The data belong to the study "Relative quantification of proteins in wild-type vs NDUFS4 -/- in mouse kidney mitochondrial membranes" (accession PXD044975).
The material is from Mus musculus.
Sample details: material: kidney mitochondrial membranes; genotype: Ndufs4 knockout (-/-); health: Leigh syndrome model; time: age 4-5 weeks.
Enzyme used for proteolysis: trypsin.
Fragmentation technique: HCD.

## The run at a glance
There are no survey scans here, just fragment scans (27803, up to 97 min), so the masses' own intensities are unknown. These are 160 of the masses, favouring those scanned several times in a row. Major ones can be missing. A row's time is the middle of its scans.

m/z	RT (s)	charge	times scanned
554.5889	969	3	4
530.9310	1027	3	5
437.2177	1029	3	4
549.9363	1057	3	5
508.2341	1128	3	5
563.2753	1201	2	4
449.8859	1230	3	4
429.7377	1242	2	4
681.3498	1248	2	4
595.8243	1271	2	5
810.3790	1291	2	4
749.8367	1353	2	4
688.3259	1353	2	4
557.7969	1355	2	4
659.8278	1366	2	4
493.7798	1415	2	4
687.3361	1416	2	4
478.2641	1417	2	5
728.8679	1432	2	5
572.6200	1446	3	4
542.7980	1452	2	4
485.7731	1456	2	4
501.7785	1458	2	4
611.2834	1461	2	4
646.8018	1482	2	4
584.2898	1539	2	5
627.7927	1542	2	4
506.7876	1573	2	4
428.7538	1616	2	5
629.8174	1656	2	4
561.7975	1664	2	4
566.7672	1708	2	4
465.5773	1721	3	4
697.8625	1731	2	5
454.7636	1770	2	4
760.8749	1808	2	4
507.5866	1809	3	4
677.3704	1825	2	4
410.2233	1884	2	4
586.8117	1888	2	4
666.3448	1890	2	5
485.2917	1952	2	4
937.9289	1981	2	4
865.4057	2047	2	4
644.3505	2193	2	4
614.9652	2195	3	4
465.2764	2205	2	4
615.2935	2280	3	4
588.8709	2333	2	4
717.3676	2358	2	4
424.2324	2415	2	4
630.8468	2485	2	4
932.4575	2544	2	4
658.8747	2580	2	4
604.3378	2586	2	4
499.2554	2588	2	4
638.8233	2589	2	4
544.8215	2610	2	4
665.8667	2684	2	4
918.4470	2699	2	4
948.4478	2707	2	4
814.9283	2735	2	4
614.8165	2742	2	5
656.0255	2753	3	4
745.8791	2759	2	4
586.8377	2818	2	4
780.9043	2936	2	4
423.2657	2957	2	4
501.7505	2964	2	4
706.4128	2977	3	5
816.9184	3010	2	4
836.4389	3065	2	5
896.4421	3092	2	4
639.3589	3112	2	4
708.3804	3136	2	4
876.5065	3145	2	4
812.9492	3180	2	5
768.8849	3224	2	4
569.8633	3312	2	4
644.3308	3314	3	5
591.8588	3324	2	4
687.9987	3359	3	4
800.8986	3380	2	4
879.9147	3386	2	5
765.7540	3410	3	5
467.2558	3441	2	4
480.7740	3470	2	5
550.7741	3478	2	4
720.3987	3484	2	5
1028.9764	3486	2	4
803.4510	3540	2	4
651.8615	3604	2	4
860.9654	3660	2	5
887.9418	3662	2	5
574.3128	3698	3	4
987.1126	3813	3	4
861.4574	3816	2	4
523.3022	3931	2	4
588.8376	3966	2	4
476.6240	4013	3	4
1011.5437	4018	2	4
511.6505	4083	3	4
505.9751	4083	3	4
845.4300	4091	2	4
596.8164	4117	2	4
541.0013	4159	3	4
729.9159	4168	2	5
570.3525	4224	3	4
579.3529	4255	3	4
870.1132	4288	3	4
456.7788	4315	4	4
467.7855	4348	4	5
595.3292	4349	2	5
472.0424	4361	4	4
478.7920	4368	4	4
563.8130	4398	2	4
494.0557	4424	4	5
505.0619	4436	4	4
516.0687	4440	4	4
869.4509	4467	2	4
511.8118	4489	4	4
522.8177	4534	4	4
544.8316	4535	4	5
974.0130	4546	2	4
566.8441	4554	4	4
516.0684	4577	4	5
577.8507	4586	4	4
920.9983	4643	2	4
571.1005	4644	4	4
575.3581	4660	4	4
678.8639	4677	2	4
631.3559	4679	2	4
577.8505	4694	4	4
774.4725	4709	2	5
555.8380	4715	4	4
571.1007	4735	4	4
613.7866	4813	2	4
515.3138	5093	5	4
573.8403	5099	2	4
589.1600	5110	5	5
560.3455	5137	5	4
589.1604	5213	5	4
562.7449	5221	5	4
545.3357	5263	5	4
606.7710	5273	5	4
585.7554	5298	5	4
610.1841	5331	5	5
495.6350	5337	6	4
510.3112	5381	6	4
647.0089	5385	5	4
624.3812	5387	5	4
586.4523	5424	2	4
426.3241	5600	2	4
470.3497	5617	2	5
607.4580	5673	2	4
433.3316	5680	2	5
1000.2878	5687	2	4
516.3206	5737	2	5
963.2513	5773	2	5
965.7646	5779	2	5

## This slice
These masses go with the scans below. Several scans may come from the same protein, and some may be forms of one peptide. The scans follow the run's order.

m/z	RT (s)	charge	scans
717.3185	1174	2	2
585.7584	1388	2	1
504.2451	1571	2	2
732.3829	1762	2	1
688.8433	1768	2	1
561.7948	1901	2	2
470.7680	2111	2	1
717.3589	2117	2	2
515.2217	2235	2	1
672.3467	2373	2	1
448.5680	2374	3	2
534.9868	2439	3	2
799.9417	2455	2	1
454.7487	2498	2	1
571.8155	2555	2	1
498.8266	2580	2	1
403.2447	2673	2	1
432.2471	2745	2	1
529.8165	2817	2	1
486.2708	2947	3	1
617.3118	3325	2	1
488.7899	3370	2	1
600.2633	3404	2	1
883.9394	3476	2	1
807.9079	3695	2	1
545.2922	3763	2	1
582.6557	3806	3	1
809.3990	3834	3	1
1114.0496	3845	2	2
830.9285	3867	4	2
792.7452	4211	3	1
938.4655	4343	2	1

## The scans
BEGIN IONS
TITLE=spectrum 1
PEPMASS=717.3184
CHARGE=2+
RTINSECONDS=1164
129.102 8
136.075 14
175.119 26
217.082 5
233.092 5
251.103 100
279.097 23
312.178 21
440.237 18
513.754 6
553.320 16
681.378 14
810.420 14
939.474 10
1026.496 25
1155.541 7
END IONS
Possible sequences:
* DYESEEQLQHR - 99%
Protein: Ubiquinone biosynthesis protein COQ9, mitochondrial (Coq9, Q8K1Z0)
Peak labels:
mz,ion
136.075,imm Y
175.119,y1
217.082,ES internal
251.103,a2
279.097,b2
312.178,y2
440.237,y3
513.754,y8++
553.320,y4
681.378,y5
810.420,y6
939.474,y7
1026.496,y8
1155.541,y9

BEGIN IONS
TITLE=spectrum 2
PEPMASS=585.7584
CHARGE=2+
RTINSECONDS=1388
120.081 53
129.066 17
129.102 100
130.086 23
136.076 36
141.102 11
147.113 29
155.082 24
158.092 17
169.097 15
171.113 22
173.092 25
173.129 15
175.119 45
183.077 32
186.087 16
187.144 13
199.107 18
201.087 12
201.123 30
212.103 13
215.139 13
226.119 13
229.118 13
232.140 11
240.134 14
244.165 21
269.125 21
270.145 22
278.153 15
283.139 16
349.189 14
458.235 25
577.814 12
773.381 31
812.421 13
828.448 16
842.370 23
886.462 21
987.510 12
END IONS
Possible sequences:
* EAGAGSDSFAMK - 90%
Protein: Short/branched chain specific acyl-CoA dehydrogenase, mitochondrial (Acadsb, Q9DBL1)
Peak labels:
mz,ion
120.081,imm F
129.102,y1-H2O
130.086,y1-NH3
147.113,y1
173.092,a2
183.077,b2-H2O
186.087,GAG internal
201.087,b2
278.153,y2
349.189,y3
842.370,y8

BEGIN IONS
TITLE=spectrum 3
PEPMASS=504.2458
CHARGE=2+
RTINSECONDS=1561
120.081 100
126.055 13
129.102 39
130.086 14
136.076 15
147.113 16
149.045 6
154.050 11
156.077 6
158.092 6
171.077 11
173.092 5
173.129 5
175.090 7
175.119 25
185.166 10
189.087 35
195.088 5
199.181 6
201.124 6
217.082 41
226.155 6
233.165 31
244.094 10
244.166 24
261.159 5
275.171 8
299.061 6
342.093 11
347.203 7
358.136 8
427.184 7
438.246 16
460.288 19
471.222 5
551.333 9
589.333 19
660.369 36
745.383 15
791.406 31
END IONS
Possible sequences:
* SEMAELTAR - 99%
Protein: Moesin (Msn, P26041)
Peak labels:
mz,ion
158.092,y1-NH3
175.119,y1
189.087,a2
217.082,b2
347.203,y3
460.288,y4
589.333,y5
660.369,y6
791.406,y7

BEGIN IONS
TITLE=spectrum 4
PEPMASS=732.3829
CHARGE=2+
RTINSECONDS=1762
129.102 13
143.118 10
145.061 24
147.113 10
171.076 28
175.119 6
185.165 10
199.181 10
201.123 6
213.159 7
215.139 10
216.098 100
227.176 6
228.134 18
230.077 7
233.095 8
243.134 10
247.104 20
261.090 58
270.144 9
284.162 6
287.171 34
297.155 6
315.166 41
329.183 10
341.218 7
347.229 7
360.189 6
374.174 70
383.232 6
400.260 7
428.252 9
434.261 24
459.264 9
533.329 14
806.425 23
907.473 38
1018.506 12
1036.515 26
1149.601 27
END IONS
Possible sequences:
* SGAVLETGTDVSTVK - 99%
Protein: Quinone oxidoreductase-like protein 2 (Cryzl2, Q3UNZ8)
Peak labels:
mz,ion
129.102,y1-H2O
145.061,b2
147.113,y1
185.165,VL-CO internal
201.123,TV internal
213.159,VL internal
215.139,LE-CO internal
216.098,b3
228.134,GAV internal
243.134,LE internal
287.171,a4
297.155,b4-H2O
315.166,b4
341.218,GAVL internal
347.229,y3
428.252,b5
434.261,y4
533.329,y5
806.425,y8
907.473,y9
1018.506,y10-H2O
1036.515,y10
1149.601,y11

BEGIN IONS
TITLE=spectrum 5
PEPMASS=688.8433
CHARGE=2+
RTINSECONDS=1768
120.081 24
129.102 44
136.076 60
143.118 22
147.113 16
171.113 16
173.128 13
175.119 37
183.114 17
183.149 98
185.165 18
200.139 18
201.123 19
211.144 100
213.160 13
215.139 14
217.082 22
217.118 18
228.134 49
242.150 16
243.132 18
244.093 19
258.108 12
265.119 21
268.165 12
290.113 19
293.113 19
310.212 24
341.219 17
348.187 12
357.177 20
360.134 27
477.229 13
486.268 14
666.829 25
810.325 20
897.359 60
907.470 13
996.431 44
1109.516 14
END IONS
Possible sequences:
* VAPLVSSMDENSK - 99%
Protein: Short/branched chain specific acyl-CoA dehydrogenase, mitochondrial (Acadsb, Q9DBL1)
Peak labels:
mz,ion
129.102,y1-H2O
143.118,a2
147.113,y1
171.113,b2
217.118,y2-NH3
268.165,b3
310.212,PLV internal
348.187,y3
477.229,y4
810.325,y7
897.359,y8
996.431,y9
1109.516,y10

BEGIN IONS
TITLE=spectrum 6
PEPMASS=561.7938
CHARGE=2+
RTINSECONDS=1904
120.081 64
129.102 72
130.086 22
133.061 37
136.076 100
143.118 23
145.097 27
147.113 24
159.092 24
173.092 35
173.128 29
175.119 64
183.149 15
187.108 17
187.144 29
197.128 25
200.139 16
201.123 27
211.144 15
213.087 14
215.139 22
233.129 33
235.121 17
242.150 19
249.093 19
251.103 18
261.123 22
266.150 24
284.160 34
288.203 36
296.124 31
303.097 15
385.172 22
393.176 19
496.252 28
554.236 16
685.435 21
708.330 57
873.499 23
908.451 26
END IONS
Possible sequences:
* LTSLPDYASR - 70%
Protein: Heat shock protein 75 kDa, mitochondrial (Trap1, Q9CQN1), if the peptide is right
Peak labels:
mz,ion
136.076,imm Y
175.119,y1
187.144,a2
197.128,b2-H2O
215.139,b2
284.160,b3-H2O
496.252,y4
708.330,y6
908.451,y8

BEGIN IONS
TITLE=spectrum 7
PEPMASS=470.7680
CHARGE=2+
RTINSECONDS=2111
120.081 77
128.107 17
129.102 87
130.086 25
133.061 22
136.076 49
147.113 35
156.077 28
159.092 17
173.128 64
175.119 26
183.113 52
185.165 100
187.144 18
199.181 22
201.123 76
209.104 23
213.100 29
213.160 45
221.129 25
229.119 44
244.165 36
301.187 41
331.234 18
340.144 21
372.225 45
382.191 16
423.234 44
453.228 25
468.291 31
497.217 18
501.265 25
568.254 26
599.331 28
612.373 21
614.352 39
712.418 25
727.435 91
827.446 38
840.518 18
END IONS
Possible sequences:
* LDIMHALK - 99%
Protein: Enoyl-CoA delta isomerase 3, peroxisomal (Eci3, Q78JN3)
Peak labels:
mz,ion
129.102,y1-H2O
130.086,y1-NH3
147.113,y1
201.123,a2
229.119,b2
331.234,y3
340.144,MHA internal
382.191,IMH internal
453.228,IMHA internal
468.291,y4
497.217,DIMH internal
599.331,y5
712.418,y6
827.446,y7

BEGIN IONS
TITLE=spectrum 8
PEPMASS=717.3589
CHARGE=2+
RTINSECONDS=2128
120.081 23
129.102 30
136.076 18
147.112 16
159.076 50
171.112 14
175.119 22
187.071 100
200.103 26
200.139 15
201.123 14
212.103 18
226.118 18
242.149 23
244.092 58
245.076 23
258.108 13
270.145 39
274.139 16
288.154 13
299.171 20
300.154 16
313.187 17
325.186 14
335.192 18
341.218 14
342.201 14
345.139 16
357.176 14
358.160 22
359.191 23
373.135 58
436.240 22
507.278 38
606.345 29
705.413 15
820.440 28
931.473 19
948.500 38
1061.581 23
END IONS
Possible sequences:
* DAGEIQDVVATSTK - 99%
Protein: Enoyl-CoA delta isomerase 3, peroxisomal (Eci3, Q78JN3)
Peak labels:
mz,ion
129.102,y1-H2O
147.112,y1
159.076,a2
171.112,VA internal
187.071,b2
242.149,IQ internal
244.092,b3
258.108,AGE internal
300.154,GEI internal
335.192,y3
345.139,a4
357.176,IQD internal
359.191,VATS internal
373.135,b4
436.240,y4
507.278,y5
606.345,y6
705.413,y7
820.440,y8
931.473,y9-NH3
948.500,y9
1061.581,y10

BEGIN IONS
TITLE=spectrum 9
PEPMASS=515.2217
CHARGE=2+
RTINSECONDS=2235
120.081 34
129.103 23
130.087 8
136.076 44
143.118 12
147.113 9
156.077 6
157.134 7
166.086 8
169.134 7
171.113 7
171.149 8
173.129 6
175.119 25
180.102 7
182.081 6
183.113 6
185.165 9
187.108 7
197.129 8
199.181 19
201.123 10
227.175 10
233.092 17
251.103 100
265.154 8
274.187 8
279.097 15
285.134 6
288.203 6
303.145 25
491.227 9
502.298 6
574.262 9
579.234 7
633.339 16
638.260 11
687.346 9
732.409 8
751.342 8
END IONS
Possible sequences:
* DYLM[Oxidation]STHF - 99%
Protein: Mitochondrial pyruvate carrier 1 (Mpc1, P63030)
Peak labels:
mz,ion
120.081,imm F
136.076,imm Y
166.086,y1
251.103,a2
279.097,b2
285.134,y2-H2O
303.145,y2
491.227,y4
574.262,y5-CH4SO
638.260,y5
687.346,y6-CH4SO
751.342,y6

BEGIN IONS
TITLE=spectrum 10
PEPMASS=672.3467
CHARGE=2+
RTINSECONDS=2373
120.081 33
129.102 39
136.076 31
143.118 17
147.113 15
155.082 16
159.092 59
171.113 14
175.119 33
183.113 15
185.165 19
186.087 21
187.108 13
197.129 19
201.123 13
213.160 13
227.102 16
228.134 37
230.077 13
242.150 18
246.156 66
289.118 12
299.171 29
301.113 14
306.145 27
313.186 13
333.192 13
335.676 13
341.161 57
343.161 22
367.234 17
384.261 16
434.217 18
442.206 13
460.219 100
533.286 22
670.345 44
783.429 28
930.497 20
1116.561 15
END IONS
Possible sequences:
* INDAFLHVMQR - 99%
Protein: Quinone oxidoreductase-like protein 2 (Cryzl2, Q3UNZ8)
Peak labels:
mz,ion
120.081,imm F
175.119,y1
228.134,b2
301.113,NDA internal
335.676,y5++
343.161,b3
434.217,y3
533.286,y4
670.345,y5
783.429,y6
930.497,y7
1116.561,y9

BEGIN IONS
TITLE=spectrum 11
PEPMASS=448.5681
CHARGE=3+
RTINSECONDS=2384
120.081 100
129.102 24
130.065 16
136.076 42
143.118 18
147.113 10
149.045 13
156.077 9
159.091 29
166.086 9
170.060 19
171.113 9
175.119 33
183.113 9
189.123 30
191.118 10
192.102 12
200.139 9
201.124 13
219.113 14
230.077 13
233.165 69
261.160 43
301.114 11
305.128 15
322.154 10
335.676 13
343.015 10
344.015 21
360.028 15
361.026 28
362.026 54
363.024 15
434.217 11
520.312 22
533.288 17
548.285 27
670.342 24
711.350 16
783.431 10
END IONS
Same neutral mass as scan 10, in a different charge state and at about the same time. The peaks in common include that scan's y1, y3, y4, y5, y5++ and y6.
Possible sequences:
* INDAFLHVMQR - 99%
Protein: Quinone oxidoreductase-like protein 2 (Cryzl2, Q3UNZ8)
Peak labels:
mz,ion
120.081,imm F
175.119,y1
200.139,a2
301.114,NDA internal
335.676,y5++
434.217,y3
533.288,y4
670.342,y5
783.431,y6

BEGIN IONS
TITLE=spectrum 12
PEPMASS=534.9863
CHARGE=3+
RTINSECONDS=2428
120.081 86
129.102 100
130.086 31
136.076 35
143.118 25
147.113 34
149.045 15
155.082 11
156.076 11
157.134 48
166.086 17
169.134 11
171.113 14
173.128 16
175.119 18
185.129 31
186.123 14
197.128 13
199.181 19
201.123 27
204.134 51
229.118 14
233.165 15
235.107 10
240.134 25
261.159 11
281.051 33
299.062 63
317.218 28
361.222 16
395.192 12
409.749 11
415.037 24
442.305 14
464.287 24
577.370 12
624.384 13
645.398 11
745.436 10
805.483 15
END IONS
Possible sequences:
* LAEKEKVDLLFLGK - 99%
Protein: Electron transfer flavoprotein subunit beta (Etfb, Q9DCW4)
Peak labels:
mz,ion
120.081,imm F
129.102,y1-H2O
130.086,y1-NH3
147.113,y1
157.134,a2
185.129,b2
186.123,y2-H2O
204.134,y2
317.218,y3
464.287,y4
577.370,y5
645.398,y11++
745.436,y13++
805.483,y7

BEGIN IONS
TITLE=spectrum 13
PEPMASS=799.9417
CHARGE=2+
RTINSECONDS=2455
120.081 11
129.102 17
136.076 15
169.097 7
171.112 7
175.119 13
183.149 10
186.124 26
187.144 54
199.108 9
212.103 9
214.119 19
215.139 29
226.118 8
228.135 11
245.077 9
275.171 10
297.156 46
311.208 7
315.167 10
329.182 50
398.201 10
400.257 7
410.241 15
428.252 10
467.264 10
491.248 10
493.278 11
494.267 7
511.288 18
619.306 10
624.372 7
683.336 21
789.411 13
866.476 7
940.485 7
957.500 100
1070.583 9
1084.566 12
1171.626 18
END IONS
Possible sequences:
* TINVTIPAGIQTDQK - 99%
Protein: DnaJ homolog subfamily A member 3, mitochondrial (Dnaja3, Q99M87)
Peak labels:
mz,ion
129.102,y1-H2O
169.097,PA internal
171.112,GI internal
186.124,NV-CO internal
187.144,a2
214.119,NV internal
215.139,b2
226.118,PAG internal
228.135,IN internal
275.171,y2
297.156,NVT-H2O internal
315.167,NVT internal
329.182,b3
400.257,a4
410.241,b4-H2O
428.252,b4
467.264,PAGIQ internal
491.248,y4
511.288,b5-H2O
619.306,y5
624.372,b6-H2O
789.411,y7
957.500,y9
1070.583,y10
1171.626,y11

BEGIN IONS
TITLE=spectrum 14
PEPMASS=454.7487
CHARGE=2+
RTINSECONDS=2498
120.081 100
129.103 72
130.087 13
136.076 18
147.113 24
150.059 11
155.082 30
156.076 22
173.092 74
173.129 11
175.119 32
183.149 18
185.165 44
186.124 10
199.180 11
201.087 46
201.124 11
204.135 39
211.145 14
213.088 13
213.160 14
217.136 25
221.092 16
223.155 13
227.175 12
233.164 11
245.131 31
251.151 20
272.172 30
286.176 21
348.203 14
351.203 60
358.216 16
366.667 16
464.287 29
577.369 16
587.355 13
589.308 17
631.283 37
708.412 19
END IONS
Possible sequences:
* AEMLLFGK - 99%
Protein: Enoyl-CoA delta isomerase 3, peroxisomal (Eci3, Q78JN3) (or a close relative)
Peak labels:
mz,ion
120.081,imm F
129.103,y1-H2O
130.087,y1-NH3
147.113,y1
173.092,a2
186.124,y2-H2O
199.180,LL-CO internal
201.087,b2
204.135,y2
217.136,ML-CO internal
227.175,LL internal
245.131,ML internal
351.203,y3
358.216,MLL internal
464.287,y4
577.369,y5
708.412,y6

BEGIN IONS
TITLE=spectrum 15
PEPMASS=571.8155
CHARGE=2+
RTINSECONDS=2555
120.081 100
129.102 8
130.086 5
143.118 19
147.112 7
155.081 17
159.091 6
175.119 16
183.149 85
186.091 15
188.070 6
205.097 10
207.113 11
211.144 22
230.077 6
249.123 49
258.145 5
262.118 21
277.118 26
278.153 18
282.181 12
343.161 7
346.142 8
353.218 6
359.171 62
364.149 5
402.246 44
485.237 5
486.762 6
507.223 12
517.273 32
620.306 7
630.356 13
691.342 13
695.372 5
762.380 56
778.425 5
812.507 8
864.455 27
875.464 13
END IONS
Possible sequences:
* GLPIAAINDMK - 99%
Protein: Mitochondrial pyruvate carrier 1 (Mpc1, P63030)
Peak labels:
mz,ion
129.102,y1-H2O
130.086,y1-NH3
143.118,a2
147.112,y1
278.153,y2
486.762,y9++
507.223,y4
620.306,y5
691.342,y6
762.380,y7
875.464,y8

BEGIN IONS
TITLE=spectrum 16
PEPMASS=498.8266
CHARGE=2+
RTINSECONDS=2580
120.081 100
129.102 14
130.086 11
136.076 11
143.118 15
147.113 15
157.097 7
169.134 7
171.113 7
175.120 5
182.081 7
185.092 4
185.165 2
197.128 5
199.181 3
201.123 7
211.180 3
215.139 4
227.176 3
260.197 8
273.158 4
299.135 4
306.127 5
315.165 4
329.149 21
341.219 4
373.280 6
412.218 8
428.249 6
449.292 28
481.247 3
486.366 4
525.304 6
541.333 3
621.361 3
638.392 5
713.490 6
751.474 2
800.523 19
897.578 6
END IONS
Possible sequences:
* VPSNLLLLK - 99%
Protein: Quinone oxidoreductase-like protein 2 (Cryzl2, Q3UNZ8)
Peak labels:
mz,ion
129.102,y1-H2O
130.086,y1-NH3
147.113,y1
169.134,a2
197.128,b2
260.197,y2
299.135,PSN internal
315.165,SNL internal
341.219,NLL internal
373.280,y3
412.218,PSNL internal
428.249,SNLL internal
449.292,y8++
486.366,y4
525.304,PSNLL internal
713.490,y6
800.523,y7
897.578,y8

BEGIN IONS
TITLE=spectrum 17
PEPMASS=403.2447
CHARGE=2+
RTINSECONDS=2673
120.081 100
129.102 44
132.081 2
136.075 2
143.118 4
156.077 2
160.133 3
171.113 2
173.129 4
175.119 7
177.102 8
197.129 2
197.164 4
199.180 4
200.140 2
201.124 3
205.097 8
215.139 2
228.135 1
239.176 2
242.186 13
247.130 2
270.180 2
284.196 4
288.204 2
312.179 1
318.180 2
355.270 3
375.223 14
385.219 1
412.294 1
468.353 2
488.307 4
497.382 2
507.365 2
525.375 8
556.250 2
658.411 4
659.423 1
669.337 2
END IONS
Possible sequences:
* FGLILDK - 80%
Protein: MutS protein homolog 4 (Msh4, Q99MT2), if the peptide is right
Peak labels:
mz,ion
120.081,imm F
129.102,y1-H2O
143.118,GL-CO internal
171.113,GL internal
177.102,a2
205.097,b2
284.196,GLI internal
318.180,b3
375.223,y3
488.307,y4
658.411,y6

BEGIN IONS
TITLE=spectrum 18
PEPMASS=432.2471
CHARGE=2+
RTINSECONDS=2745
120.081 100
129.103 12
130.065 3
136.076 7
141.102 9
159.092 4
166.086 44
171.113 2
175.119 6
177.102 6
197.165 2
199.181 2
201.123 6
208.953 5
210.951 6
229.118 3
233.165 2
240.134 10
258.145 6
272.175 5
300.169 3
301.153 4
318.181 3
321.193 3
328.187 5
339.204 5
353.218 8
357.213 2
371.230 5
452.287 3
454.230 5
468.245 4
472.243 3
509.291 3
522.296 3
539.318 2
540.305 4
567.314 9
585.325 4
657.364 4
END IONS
Possible sequences:
* EKVDLLF - 95%
Protein: Electron transfer flavoprotein subunit beta (Etfb, Q9DCW4)
Peak labels:
mz,ion
120.081,imm F
166.086,y1
201.123,DL-CO internal
229.118,DL internal
240.134,b2-H2O
258.145,b2
328.187,VDL internal
339.204,b3-H2O
357.213,b3
454.230,b4-H2O
472.243,b4
567.314,b5-H2O
585.325,b5

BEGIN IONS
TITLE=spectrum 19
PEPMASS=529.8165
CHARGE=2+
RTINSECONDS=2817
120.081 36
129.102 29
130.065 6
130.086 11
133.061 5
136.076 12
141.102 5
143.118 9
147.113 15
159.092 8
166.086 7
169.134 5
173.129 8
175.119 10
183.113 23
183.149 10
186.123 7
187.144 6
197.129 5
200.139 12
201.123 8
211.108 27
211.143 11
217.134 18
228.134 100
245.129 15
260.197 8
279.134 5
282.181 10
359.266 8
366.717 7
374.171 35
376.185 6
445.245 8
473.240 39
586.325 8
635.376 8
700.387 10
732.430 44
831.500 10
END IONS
Possible sequences:
* LNVPFEVIK - 99%
Protein: GTP:AMP phosphotransferase AK3, mitochondrial (Ak3, Q9WTP7)
Peak labels:
mz,ion
120.081,imm F
129.102,y1-H2O
130.086,y1-NH3
147.113,y1
169.134,VP-CO internal
197.129,VP internal
200.139,a2
211.108,b2-NH3
217.134,PF-CO internal
228.134,b2
245.129,PF internal
260.197,y2
359.266,y3
366.717,y6++
374.171,PFE internal
376.185,FEV internal
473.240,VPFE internal
586.325,PFEVI internal
635.376,y5
732.430,y6
831.500,y7

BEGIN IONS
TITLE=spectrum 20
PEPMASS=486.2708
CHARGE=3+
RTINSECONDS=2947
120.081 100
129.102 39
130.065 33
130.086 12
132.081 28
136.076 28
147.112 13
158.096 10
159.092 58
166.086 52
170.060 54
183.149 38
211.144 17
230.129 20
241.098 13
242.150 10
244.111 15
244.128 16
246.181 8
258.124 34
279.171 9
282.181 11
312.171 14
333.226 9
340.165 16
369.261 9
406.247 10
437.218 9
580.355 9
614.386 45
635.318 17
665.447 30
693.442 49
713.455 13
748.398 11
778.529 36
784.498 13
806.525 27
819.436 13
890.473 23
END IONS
Possible sequences:
* WGLPIAAINDMKK - 99%
Protein: Mitochondrial pyruvate carrier 1 (Mpc1, P63030)
Peak labels:
mz,ion
129.102,y1-H2O
130.086,y1-NH3
147.112,y1
159.092,imm W
244.111,b2
406.247,y3
635.318,y5
748.398,y6
819.436,y7
890.473,y8

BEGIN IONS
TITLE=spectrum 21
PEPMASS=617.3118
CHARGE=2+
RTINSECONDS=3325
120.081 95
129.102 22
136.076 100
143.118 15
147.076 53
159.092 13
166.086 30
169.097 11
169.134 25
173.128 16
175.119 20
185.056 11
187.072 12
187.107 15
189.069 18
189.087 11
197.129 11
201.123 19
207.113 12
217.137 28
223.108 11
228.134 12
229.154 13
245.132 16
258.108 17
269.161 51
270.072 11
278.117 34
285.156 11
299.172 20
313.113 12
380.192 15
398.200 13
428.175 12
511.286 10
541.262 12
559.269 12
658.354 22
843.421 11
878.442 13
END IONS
Possible sequences:
* STGEALVQGLMGA - 90%
Protein: Ubiquinone biosynthesis protein COQ9, mitochondrial (Coq9, Q8K1Z0)
Peak labels:
mz,ion
147.076,y2
189.087,b2
278.117,y3
428.175,b5-H2O
541.262,b6-H2O
559.269,b6
843.421,b9

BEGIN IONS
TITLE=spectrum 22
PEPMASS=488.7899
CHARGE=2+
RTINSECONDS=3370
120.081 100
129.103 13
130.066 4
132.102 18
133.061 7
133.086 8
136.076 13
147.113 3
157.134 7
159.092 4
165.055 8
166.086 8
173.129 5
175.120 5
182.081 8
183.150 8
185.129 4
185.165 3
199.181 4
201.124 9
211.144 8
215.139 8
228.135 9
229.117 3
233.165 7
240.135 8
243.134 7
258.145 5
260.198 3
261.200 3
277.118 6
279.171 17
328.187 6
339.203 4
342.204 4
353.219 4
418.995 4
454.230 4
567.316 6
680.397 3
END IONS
Possible sequences:
* EKVDLLFL - 55%
Protein: Electron transfer flavoprotein subunit beta (Etfb, Q9DCW4), if the peptide is right
Peak labels:
mz,ion
120.081,imm F
132.102,y1
201.124,DL-CO internal
229.117,DL internal
240.135,b2-H2O
258.145,b2
279.171,y2
328.187,VDL internal
339.203,b3-H2O
342.204,DLL internal
454.230,b4-H2O
567.316,b5-H2O
680.397,b6-H2O

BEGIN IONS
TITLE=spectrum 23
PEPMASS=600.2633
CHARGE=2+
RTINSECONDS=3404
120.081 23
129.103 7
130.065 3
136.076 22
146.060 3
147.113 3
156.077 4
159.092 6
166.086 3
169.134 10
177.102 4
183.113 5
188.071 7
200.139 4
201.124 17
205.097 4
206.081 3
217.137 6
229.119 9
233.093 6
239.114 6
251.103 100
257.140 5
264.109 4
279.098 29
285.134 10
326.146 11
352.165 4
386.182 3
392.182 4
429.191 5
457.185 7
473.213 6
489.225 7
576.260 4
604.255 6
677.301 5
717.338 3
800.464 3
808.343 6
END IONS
Possible sequences:
* DYLMSTHFW - 99%
Protein: Mitochondrial pyruvate carrier 1 (Mpc1, P63030)
Peak labels:
mz,ion
120.081,imm F
136.076,imm Y
159.092,imm W
205.097,y1
239.114,TH internal
251.103,a2
257.140,HF-CO internal
279.098,b2
285.134,HF internal
326.146,STH internal
352.165,y2
386.182,THF internal
392.182,b3
457.185,MSTH internal
473.213,STHF internal
489.225,y3
677.301,y5
808.343,y6

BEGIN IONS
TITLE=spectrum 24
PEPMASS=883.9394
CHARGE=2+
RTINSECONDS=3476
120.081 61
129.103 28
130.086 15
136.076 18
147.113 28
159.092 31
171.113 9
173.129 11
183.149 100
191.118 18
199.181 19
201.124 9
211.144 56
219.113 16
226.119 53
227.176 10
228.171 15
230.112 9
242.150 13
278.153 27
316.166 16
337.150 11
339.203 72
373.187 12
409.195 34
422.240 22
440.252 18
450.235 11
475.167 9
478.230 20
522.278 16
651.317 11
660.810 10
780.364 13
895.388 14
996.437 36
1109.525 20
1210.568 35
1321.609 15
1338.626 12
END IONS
Possible sequences:
* FAPLQTLTDEEIMMK - 99%
Protein: Short/branched chain specific acyl-CoA dehydrogenase, mitochondrial (Acadsb, Q9DBL1)
Peak labels:
mz,ion
120.081,imm F
129.103,y1-H2O
130.086,y1-NH3
147.113,y1
183.149,PL-CO internal
191.118,a2
211.144,PL internal
219.113,b2
230.112,QT internal
242.150,LQ internal
278.153,y2
316.166,b3
339.203,PLQ internal
409.195,y3
440.252,PLQT internal
475.167,TDEE internal
522.278,y4
651.317,y5
660.810,y11-H2O++
780.364,y6
895.388,y7
996.437,y8
1109.525,y9
1210.568,y10
1321.609,y11-NH3
1338.626,y11

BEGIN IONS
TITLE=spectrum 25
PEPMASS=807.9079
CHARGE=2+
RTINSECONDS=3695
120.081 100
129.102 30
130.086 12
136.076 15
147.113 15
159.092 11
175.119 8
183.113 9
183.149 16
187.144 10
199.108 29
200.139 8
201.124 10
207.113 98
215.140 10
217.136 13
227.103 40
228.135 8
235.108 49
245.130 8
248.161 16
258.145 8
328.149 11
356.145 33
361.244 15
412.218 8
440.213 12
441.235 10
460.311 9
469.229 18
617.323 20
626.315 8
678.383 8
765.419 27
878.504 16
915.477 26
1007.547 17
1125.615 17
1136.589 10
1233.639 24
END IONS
Possible sequences:
* SFFPEEISSMVLTK - 98%
Protein: Heat shock 70 kDa protein 1A (Hspa1a, Q61696) (or a close relative)
Peak labels:
mz,ion
120.081,imm F
129.102,y1-H2O
130.086,y1-NH3
147.113,y1
183.113,IS-H2O internal
187.144,LT-CO internal
199.108,PE-CO internal
201.124,IS internal
207.113,a2
215.140,LT internal
217.136,FP-CO internal
227.103,PE internal
235.108,b2
245.130,FP internal
248.161,y2
356.145,PEE internal
361.244,y3
460.311,y4
469.229,PEEI internal
617.323,y11++
678.383,y6
765.419,y7
878.504,y8
1007.547,y9
1136.589,y10
1233.639,y11

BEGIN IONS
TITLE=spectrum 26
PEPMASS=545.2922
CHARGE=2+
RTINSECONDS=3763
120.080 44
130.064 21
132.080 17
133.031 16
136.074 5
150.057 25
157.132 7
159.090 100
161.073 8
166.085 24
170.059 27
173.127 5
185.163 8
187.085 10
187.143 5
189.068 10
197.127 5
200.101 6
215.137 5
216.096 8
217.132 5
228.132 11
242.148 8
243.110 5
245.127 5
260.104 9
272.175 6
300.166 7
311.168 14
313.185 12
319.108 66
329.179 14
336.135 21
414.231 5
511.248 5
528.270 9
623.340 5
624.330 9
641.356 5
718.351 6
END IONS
Possible sequences:
* INTLQAIWM - 99%
Protein: Heat shock protein 75 kDa, mitochondrial (Trap1, Q9CQN1)
Peak labels:
mz,ion
150.057,y1
159.090,imm W
228.132,b2
311.168,b3-H2O
313.185,LQA internal
329.179,b3
336.135,y2
414.231,TLQA internal
623.340,b6-H2O
624.330,b6-NH3
641.356,b6

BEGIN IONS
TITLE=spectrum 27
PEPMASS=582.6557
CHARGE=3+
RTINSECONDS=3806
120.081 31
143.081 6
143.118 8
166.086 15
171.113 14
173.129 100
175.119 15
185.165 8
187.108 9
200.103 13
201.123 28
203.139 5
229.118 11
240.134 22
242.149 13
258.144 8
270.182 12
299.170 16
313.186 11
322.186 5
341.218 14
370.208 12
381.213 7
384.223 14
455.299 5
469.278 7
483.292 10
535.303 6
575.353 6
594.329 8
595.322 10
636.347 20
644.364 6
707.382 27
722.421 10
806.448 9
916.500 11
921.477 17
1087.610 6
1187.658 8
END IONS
Possible sequences:
* AAGATGLAVIDVATNVFR - 99%
Protein: Quinone oxidoreductase-like protein 2 (Cryzl2, Q3UNZ8)
Peak labels:
mz,ion
120.081,imm F
143.081,b2
175.119,y1
200.103,b3
242.149,GLA internal
322.186,y2
341.218,GLAV internal
535.303,y4
594.329,y11-NH3++
595.322,b8-H2O
636.347,y5
707.382,y6
806.448,y7
921.477,y8

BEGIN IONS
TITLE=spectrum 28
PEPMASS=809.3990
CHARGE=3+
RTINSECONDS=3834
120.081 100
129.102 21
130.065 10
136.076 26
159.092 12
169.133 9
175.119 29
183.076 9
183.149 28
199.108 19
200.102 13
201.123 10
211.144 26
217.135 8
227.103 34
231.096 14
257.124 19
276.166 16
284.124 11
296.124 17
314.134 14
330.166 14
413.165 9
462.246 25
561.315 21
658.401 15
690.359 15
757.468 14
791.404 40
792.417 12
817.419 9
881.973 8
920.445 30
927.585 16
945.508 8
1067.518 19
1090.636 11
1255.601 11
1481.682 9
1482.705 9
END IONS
Possible sequences:
* AQGLVTEVFPESTFETEVWTR - 99%
Protein: Enoyl-CoA delta isomerase 3, peroxisomal (Eci3, Q78JN3) (or a close relative)
Peak labels:
mz,ion
120.081,imm F
159.092,imm W
175.119,y1
183.076,b2-NH3
199.108,PE-CO internal
200.102,b2
201.123,VT internal
227.103,PE internal
231.096,TE internal
257.124,b3
276.166,y2
296.124,PES-H2O internal
314.134,PES internal
330.166,VTE internal
462.246,y3
561.315,y4
690.359,y5
791.404,y6
920.445,y7
945.508,b9
1067.518,y8
1255.601,y10
1481.682,y12

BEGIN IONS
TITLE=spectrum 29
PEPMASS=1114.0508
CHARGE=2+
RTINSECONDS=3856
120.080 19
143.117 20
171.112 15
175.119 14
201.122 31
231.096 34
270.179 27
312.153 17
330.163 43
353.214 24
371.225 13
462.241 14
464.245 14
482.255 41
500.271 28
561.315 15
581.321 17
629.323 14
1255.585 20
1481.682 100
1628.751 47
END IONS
Against scan 28, this peptide measures about 199.09 Da lighter. The peaks in common include scan 28's y1, y3, y4, y10 and y12.
Possible sequences:
* GLVTEVFPESTFETEVWTR - 99%
Protein: Enoyl-CoA delta isomerase 3, peroxisomal (Eci3, Q78JN3) (or a close relative)
Peak labels:
mz,ion
120.080,imm F
143.117,a2
171.112,b2
175.119,y1
201.122,VT internal
231.096,TE internal
270.179,b3
312.153,VTE-H2O internal
330.163,VTE internal
353.214,b4-H2O
371.225,b4
462.241,y3
482.255,b5-H2O
500.271,b5
561.315,y4
581.321,b6-H2O
1255.585,y10
1481.682,y12
1628.751,y13

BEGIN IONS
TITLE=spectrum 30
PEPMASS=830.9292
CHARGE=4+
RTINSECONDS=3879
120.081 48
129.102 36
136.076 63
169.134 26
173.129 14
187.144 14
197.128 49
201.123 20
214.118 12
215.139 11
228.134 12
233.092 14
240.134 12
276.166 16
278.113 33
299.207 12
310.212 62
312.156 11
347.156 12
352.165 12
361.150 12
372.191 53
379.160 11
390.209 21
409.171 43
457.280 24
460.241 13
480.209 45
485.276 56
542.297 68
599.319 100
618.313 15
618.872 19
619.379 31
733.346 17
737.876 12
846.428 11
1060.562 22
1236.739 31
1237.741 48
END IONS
Possible sequences: no peptide assigned

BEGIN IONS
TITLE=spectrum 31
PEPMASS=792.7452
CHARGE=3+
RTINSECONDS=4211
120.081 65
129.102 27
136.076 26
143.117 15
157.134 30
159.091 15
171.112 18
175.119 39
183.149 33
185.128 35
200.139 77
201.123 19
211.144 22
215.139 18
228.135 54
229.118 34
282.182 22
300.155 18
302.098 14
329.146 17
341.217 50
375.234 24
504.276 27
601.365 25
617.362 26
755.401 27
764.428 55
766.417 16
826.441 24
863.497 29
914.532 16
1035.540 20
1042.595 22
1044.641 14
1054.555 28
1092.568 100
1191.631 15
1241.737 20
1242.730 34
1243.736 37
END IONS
Possible sequences:
* LAGSGGVNVAIDMVGGDVFLESLR - 99%
Protein: Quinone oxidoreductase-like protein 2 (Cryzl2, Q3UNZ8)
Peak labels:
mz,ion
120.081,imm F
143.117,VA-CO internal
157.134,a2
171.112,VA internal
175.119,y1
185.128,b2
201.123,SL internal
229.118,ID internal
300.155,AID internal
329.146,VGGD internal
375.234,y3
504.276,y4
617.362,y5
755.401,b9
764.428,y6
826.441,b10
863.497,y7
1035.540,y9
1054.555,b12
1092.568,y10
1191.631,y11

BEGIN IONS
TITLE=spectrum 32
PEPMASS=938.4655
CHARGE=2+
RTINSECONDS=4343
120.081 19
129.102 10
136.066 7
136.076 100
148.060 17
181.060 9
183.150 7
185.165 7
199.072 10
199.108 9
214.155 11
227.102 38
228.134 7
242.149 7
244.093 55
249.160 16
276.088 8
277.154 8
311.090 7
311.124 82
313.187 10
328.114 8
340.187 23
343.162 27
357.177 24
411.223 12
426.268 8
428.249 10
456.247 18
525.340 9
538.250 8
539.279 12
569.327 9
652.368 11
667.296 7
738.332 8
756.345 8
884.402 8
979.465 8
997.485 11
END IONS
Possible sequences:
* ESEPELAQLLVDQIYE - 90%
Protein: Heat shock protein 75 kDa, mitochondrial (Trap1, Q9CQN1)
Peak labels:
mz,ion
136.076,imm Y
148.060,y1
199.072,b2-H2O
311.124,y2
313.187,LAQ internal
328.114,b3-H2O
340.187,PEL internal
343.162,VDQ internal
357.177,DQI internal
411.223,PELA internal
456.247,LVDQ internal
539.279,PELAQ internal
652.368,PELAQL internal
667.296,y5
738.332,b7-H2O
756.345,b7
884.402,b8
979.465,b9-H2O
997.485,b9

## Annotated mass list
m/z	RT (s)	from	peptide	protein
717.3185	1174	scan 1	DYESEEQLQHR	Coq9
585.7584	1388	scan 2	EAGAGSDSFAMK	Acadsb
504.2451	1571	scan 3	SEMAELTAR	Msn
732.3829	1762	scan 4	SGAVLETGTDVSTVK	Cryzl2
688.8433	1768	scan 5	VAPLVSSMDENSK	Acadsb
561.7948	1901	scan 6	LTSLPDYASR (uncertain)	Trap1, if the peptide is right
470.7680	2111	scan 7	LDIMHALK	Eci3
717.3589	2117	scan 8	DAGEIQDVVATSTK	Eci3
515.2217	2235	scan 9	DYLM[Oxidation]STHF	Mpc1
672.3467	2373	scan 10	INDAFLHVMQR	Cryzl2
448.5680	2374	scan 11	INDAFLHVMQR	Cryzl2
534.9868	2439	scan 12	LAEKEKVDLLFLGK	Etfb
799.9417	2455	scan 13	TINVTIPAGIQTDQK	Dnaja3
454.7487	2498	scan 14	AEMLLFGK	Eci3 (or a close relative)
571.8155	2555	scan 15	GLPIAAINDMK	Mpc1
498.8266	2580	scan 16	VPSNLLLLK	Cryzl2
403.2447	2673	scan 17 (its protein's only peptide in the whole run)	FGLILDK (uncertain)	Msh4, if the peptide is right (rests on one peptide)
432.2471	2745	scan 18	EKVDLLF	Etfb
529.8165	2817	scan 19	LNVPFEVIK	Ak3
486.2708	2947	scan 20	WGLPIAAINDMKK	Mpc1
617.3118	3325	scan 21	STGEALVQGLMGA	Coq9
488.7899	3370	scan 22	EKVDLLFL (uncertain)	Etfb, if the peptide is right
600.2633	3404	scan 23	DYLMSTHFW	Mpc1
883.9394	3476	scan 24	FAPLQTLTDEEIMMK	Acadsb
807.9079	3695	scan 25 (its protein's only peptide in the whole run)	SFFPEEISSMVLTK	Hspa1a (or a close relative) (rests on one peptide)
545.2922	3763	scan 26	INTLQAIWM	Trap1
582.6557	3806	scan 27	AAGATGLAVIDVATNVFR	Cryzl2
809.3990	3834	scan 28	AQGLVTEVFPESTFETEVWTR	Eci3 (or a close relative)
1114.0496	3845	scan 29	GLVTEVFPESTFETEVWTR	Eci3 (or a close relative)
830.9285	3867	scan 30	no label	-
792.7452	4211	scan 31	LAGSGGVNVAIDMVGGDVFLESLR	Cryzl2
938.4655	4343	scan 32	ESEPELAQLLVDQIYE	Trap1

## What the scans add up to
- Scans 1 and 21: 2 peptides of Ubiquinone biosynthesis protein COQ9, mitochondrial (Coq9, Q8K1Z0). These scans cover residues 87-97 and 287-299 of its 313 residues.
- Scans 2, 5 and 24: 3 peptides of Short/branched chain specific acyl-CoA dehydrogenase, mitochondrial (Acadsb, Q9DBL1). These scans cover residues 51-65, 76-88 and 178-189 of its 432 residues.
- Scans 4, 10, 11, 16, 27 and 31: 5 peptides of Quinone oxidoreductase-like protein 2 (Cryzl2, Q3UNZ8). These scans cover residues 90-104, 172-189, 228-251, 272-280 and 329-339 of its 350 residues.
- Scans 7, 8, 14, 28 and 29: 5 peptides of Enoyl-CoA delta isomerase 3, peroxisomal (Eci3, Q78JN3). These scans cover residues 92-99, 130-143, 218-225 and 234-254 of its 317 residues. 3 of the peptides could also come from a close relative.
- Scans 9, 15, 20 and 23: 4 peptides of Mitochondrial pyruvate carrier 1 (Mpc1, P63030). These scans cover residues 20-28 and 34-46 of its 109 residues.
- Scans 12 and 18: 2 peptides of Electron transfer flavoprotein subunit beta (Etfb, Q9DCW4). These scans cover residues 111-124 of its 255 residues. Scan 22 may belong here too.
- Scans 26 and 32: 2 peptides of Heat shock protein 75 kDa, mitochondrial (Trap1, Q9CQN1). These scans cover residues 294-302 and 661-676 of its 706 residues. Scan 6 may belong here too.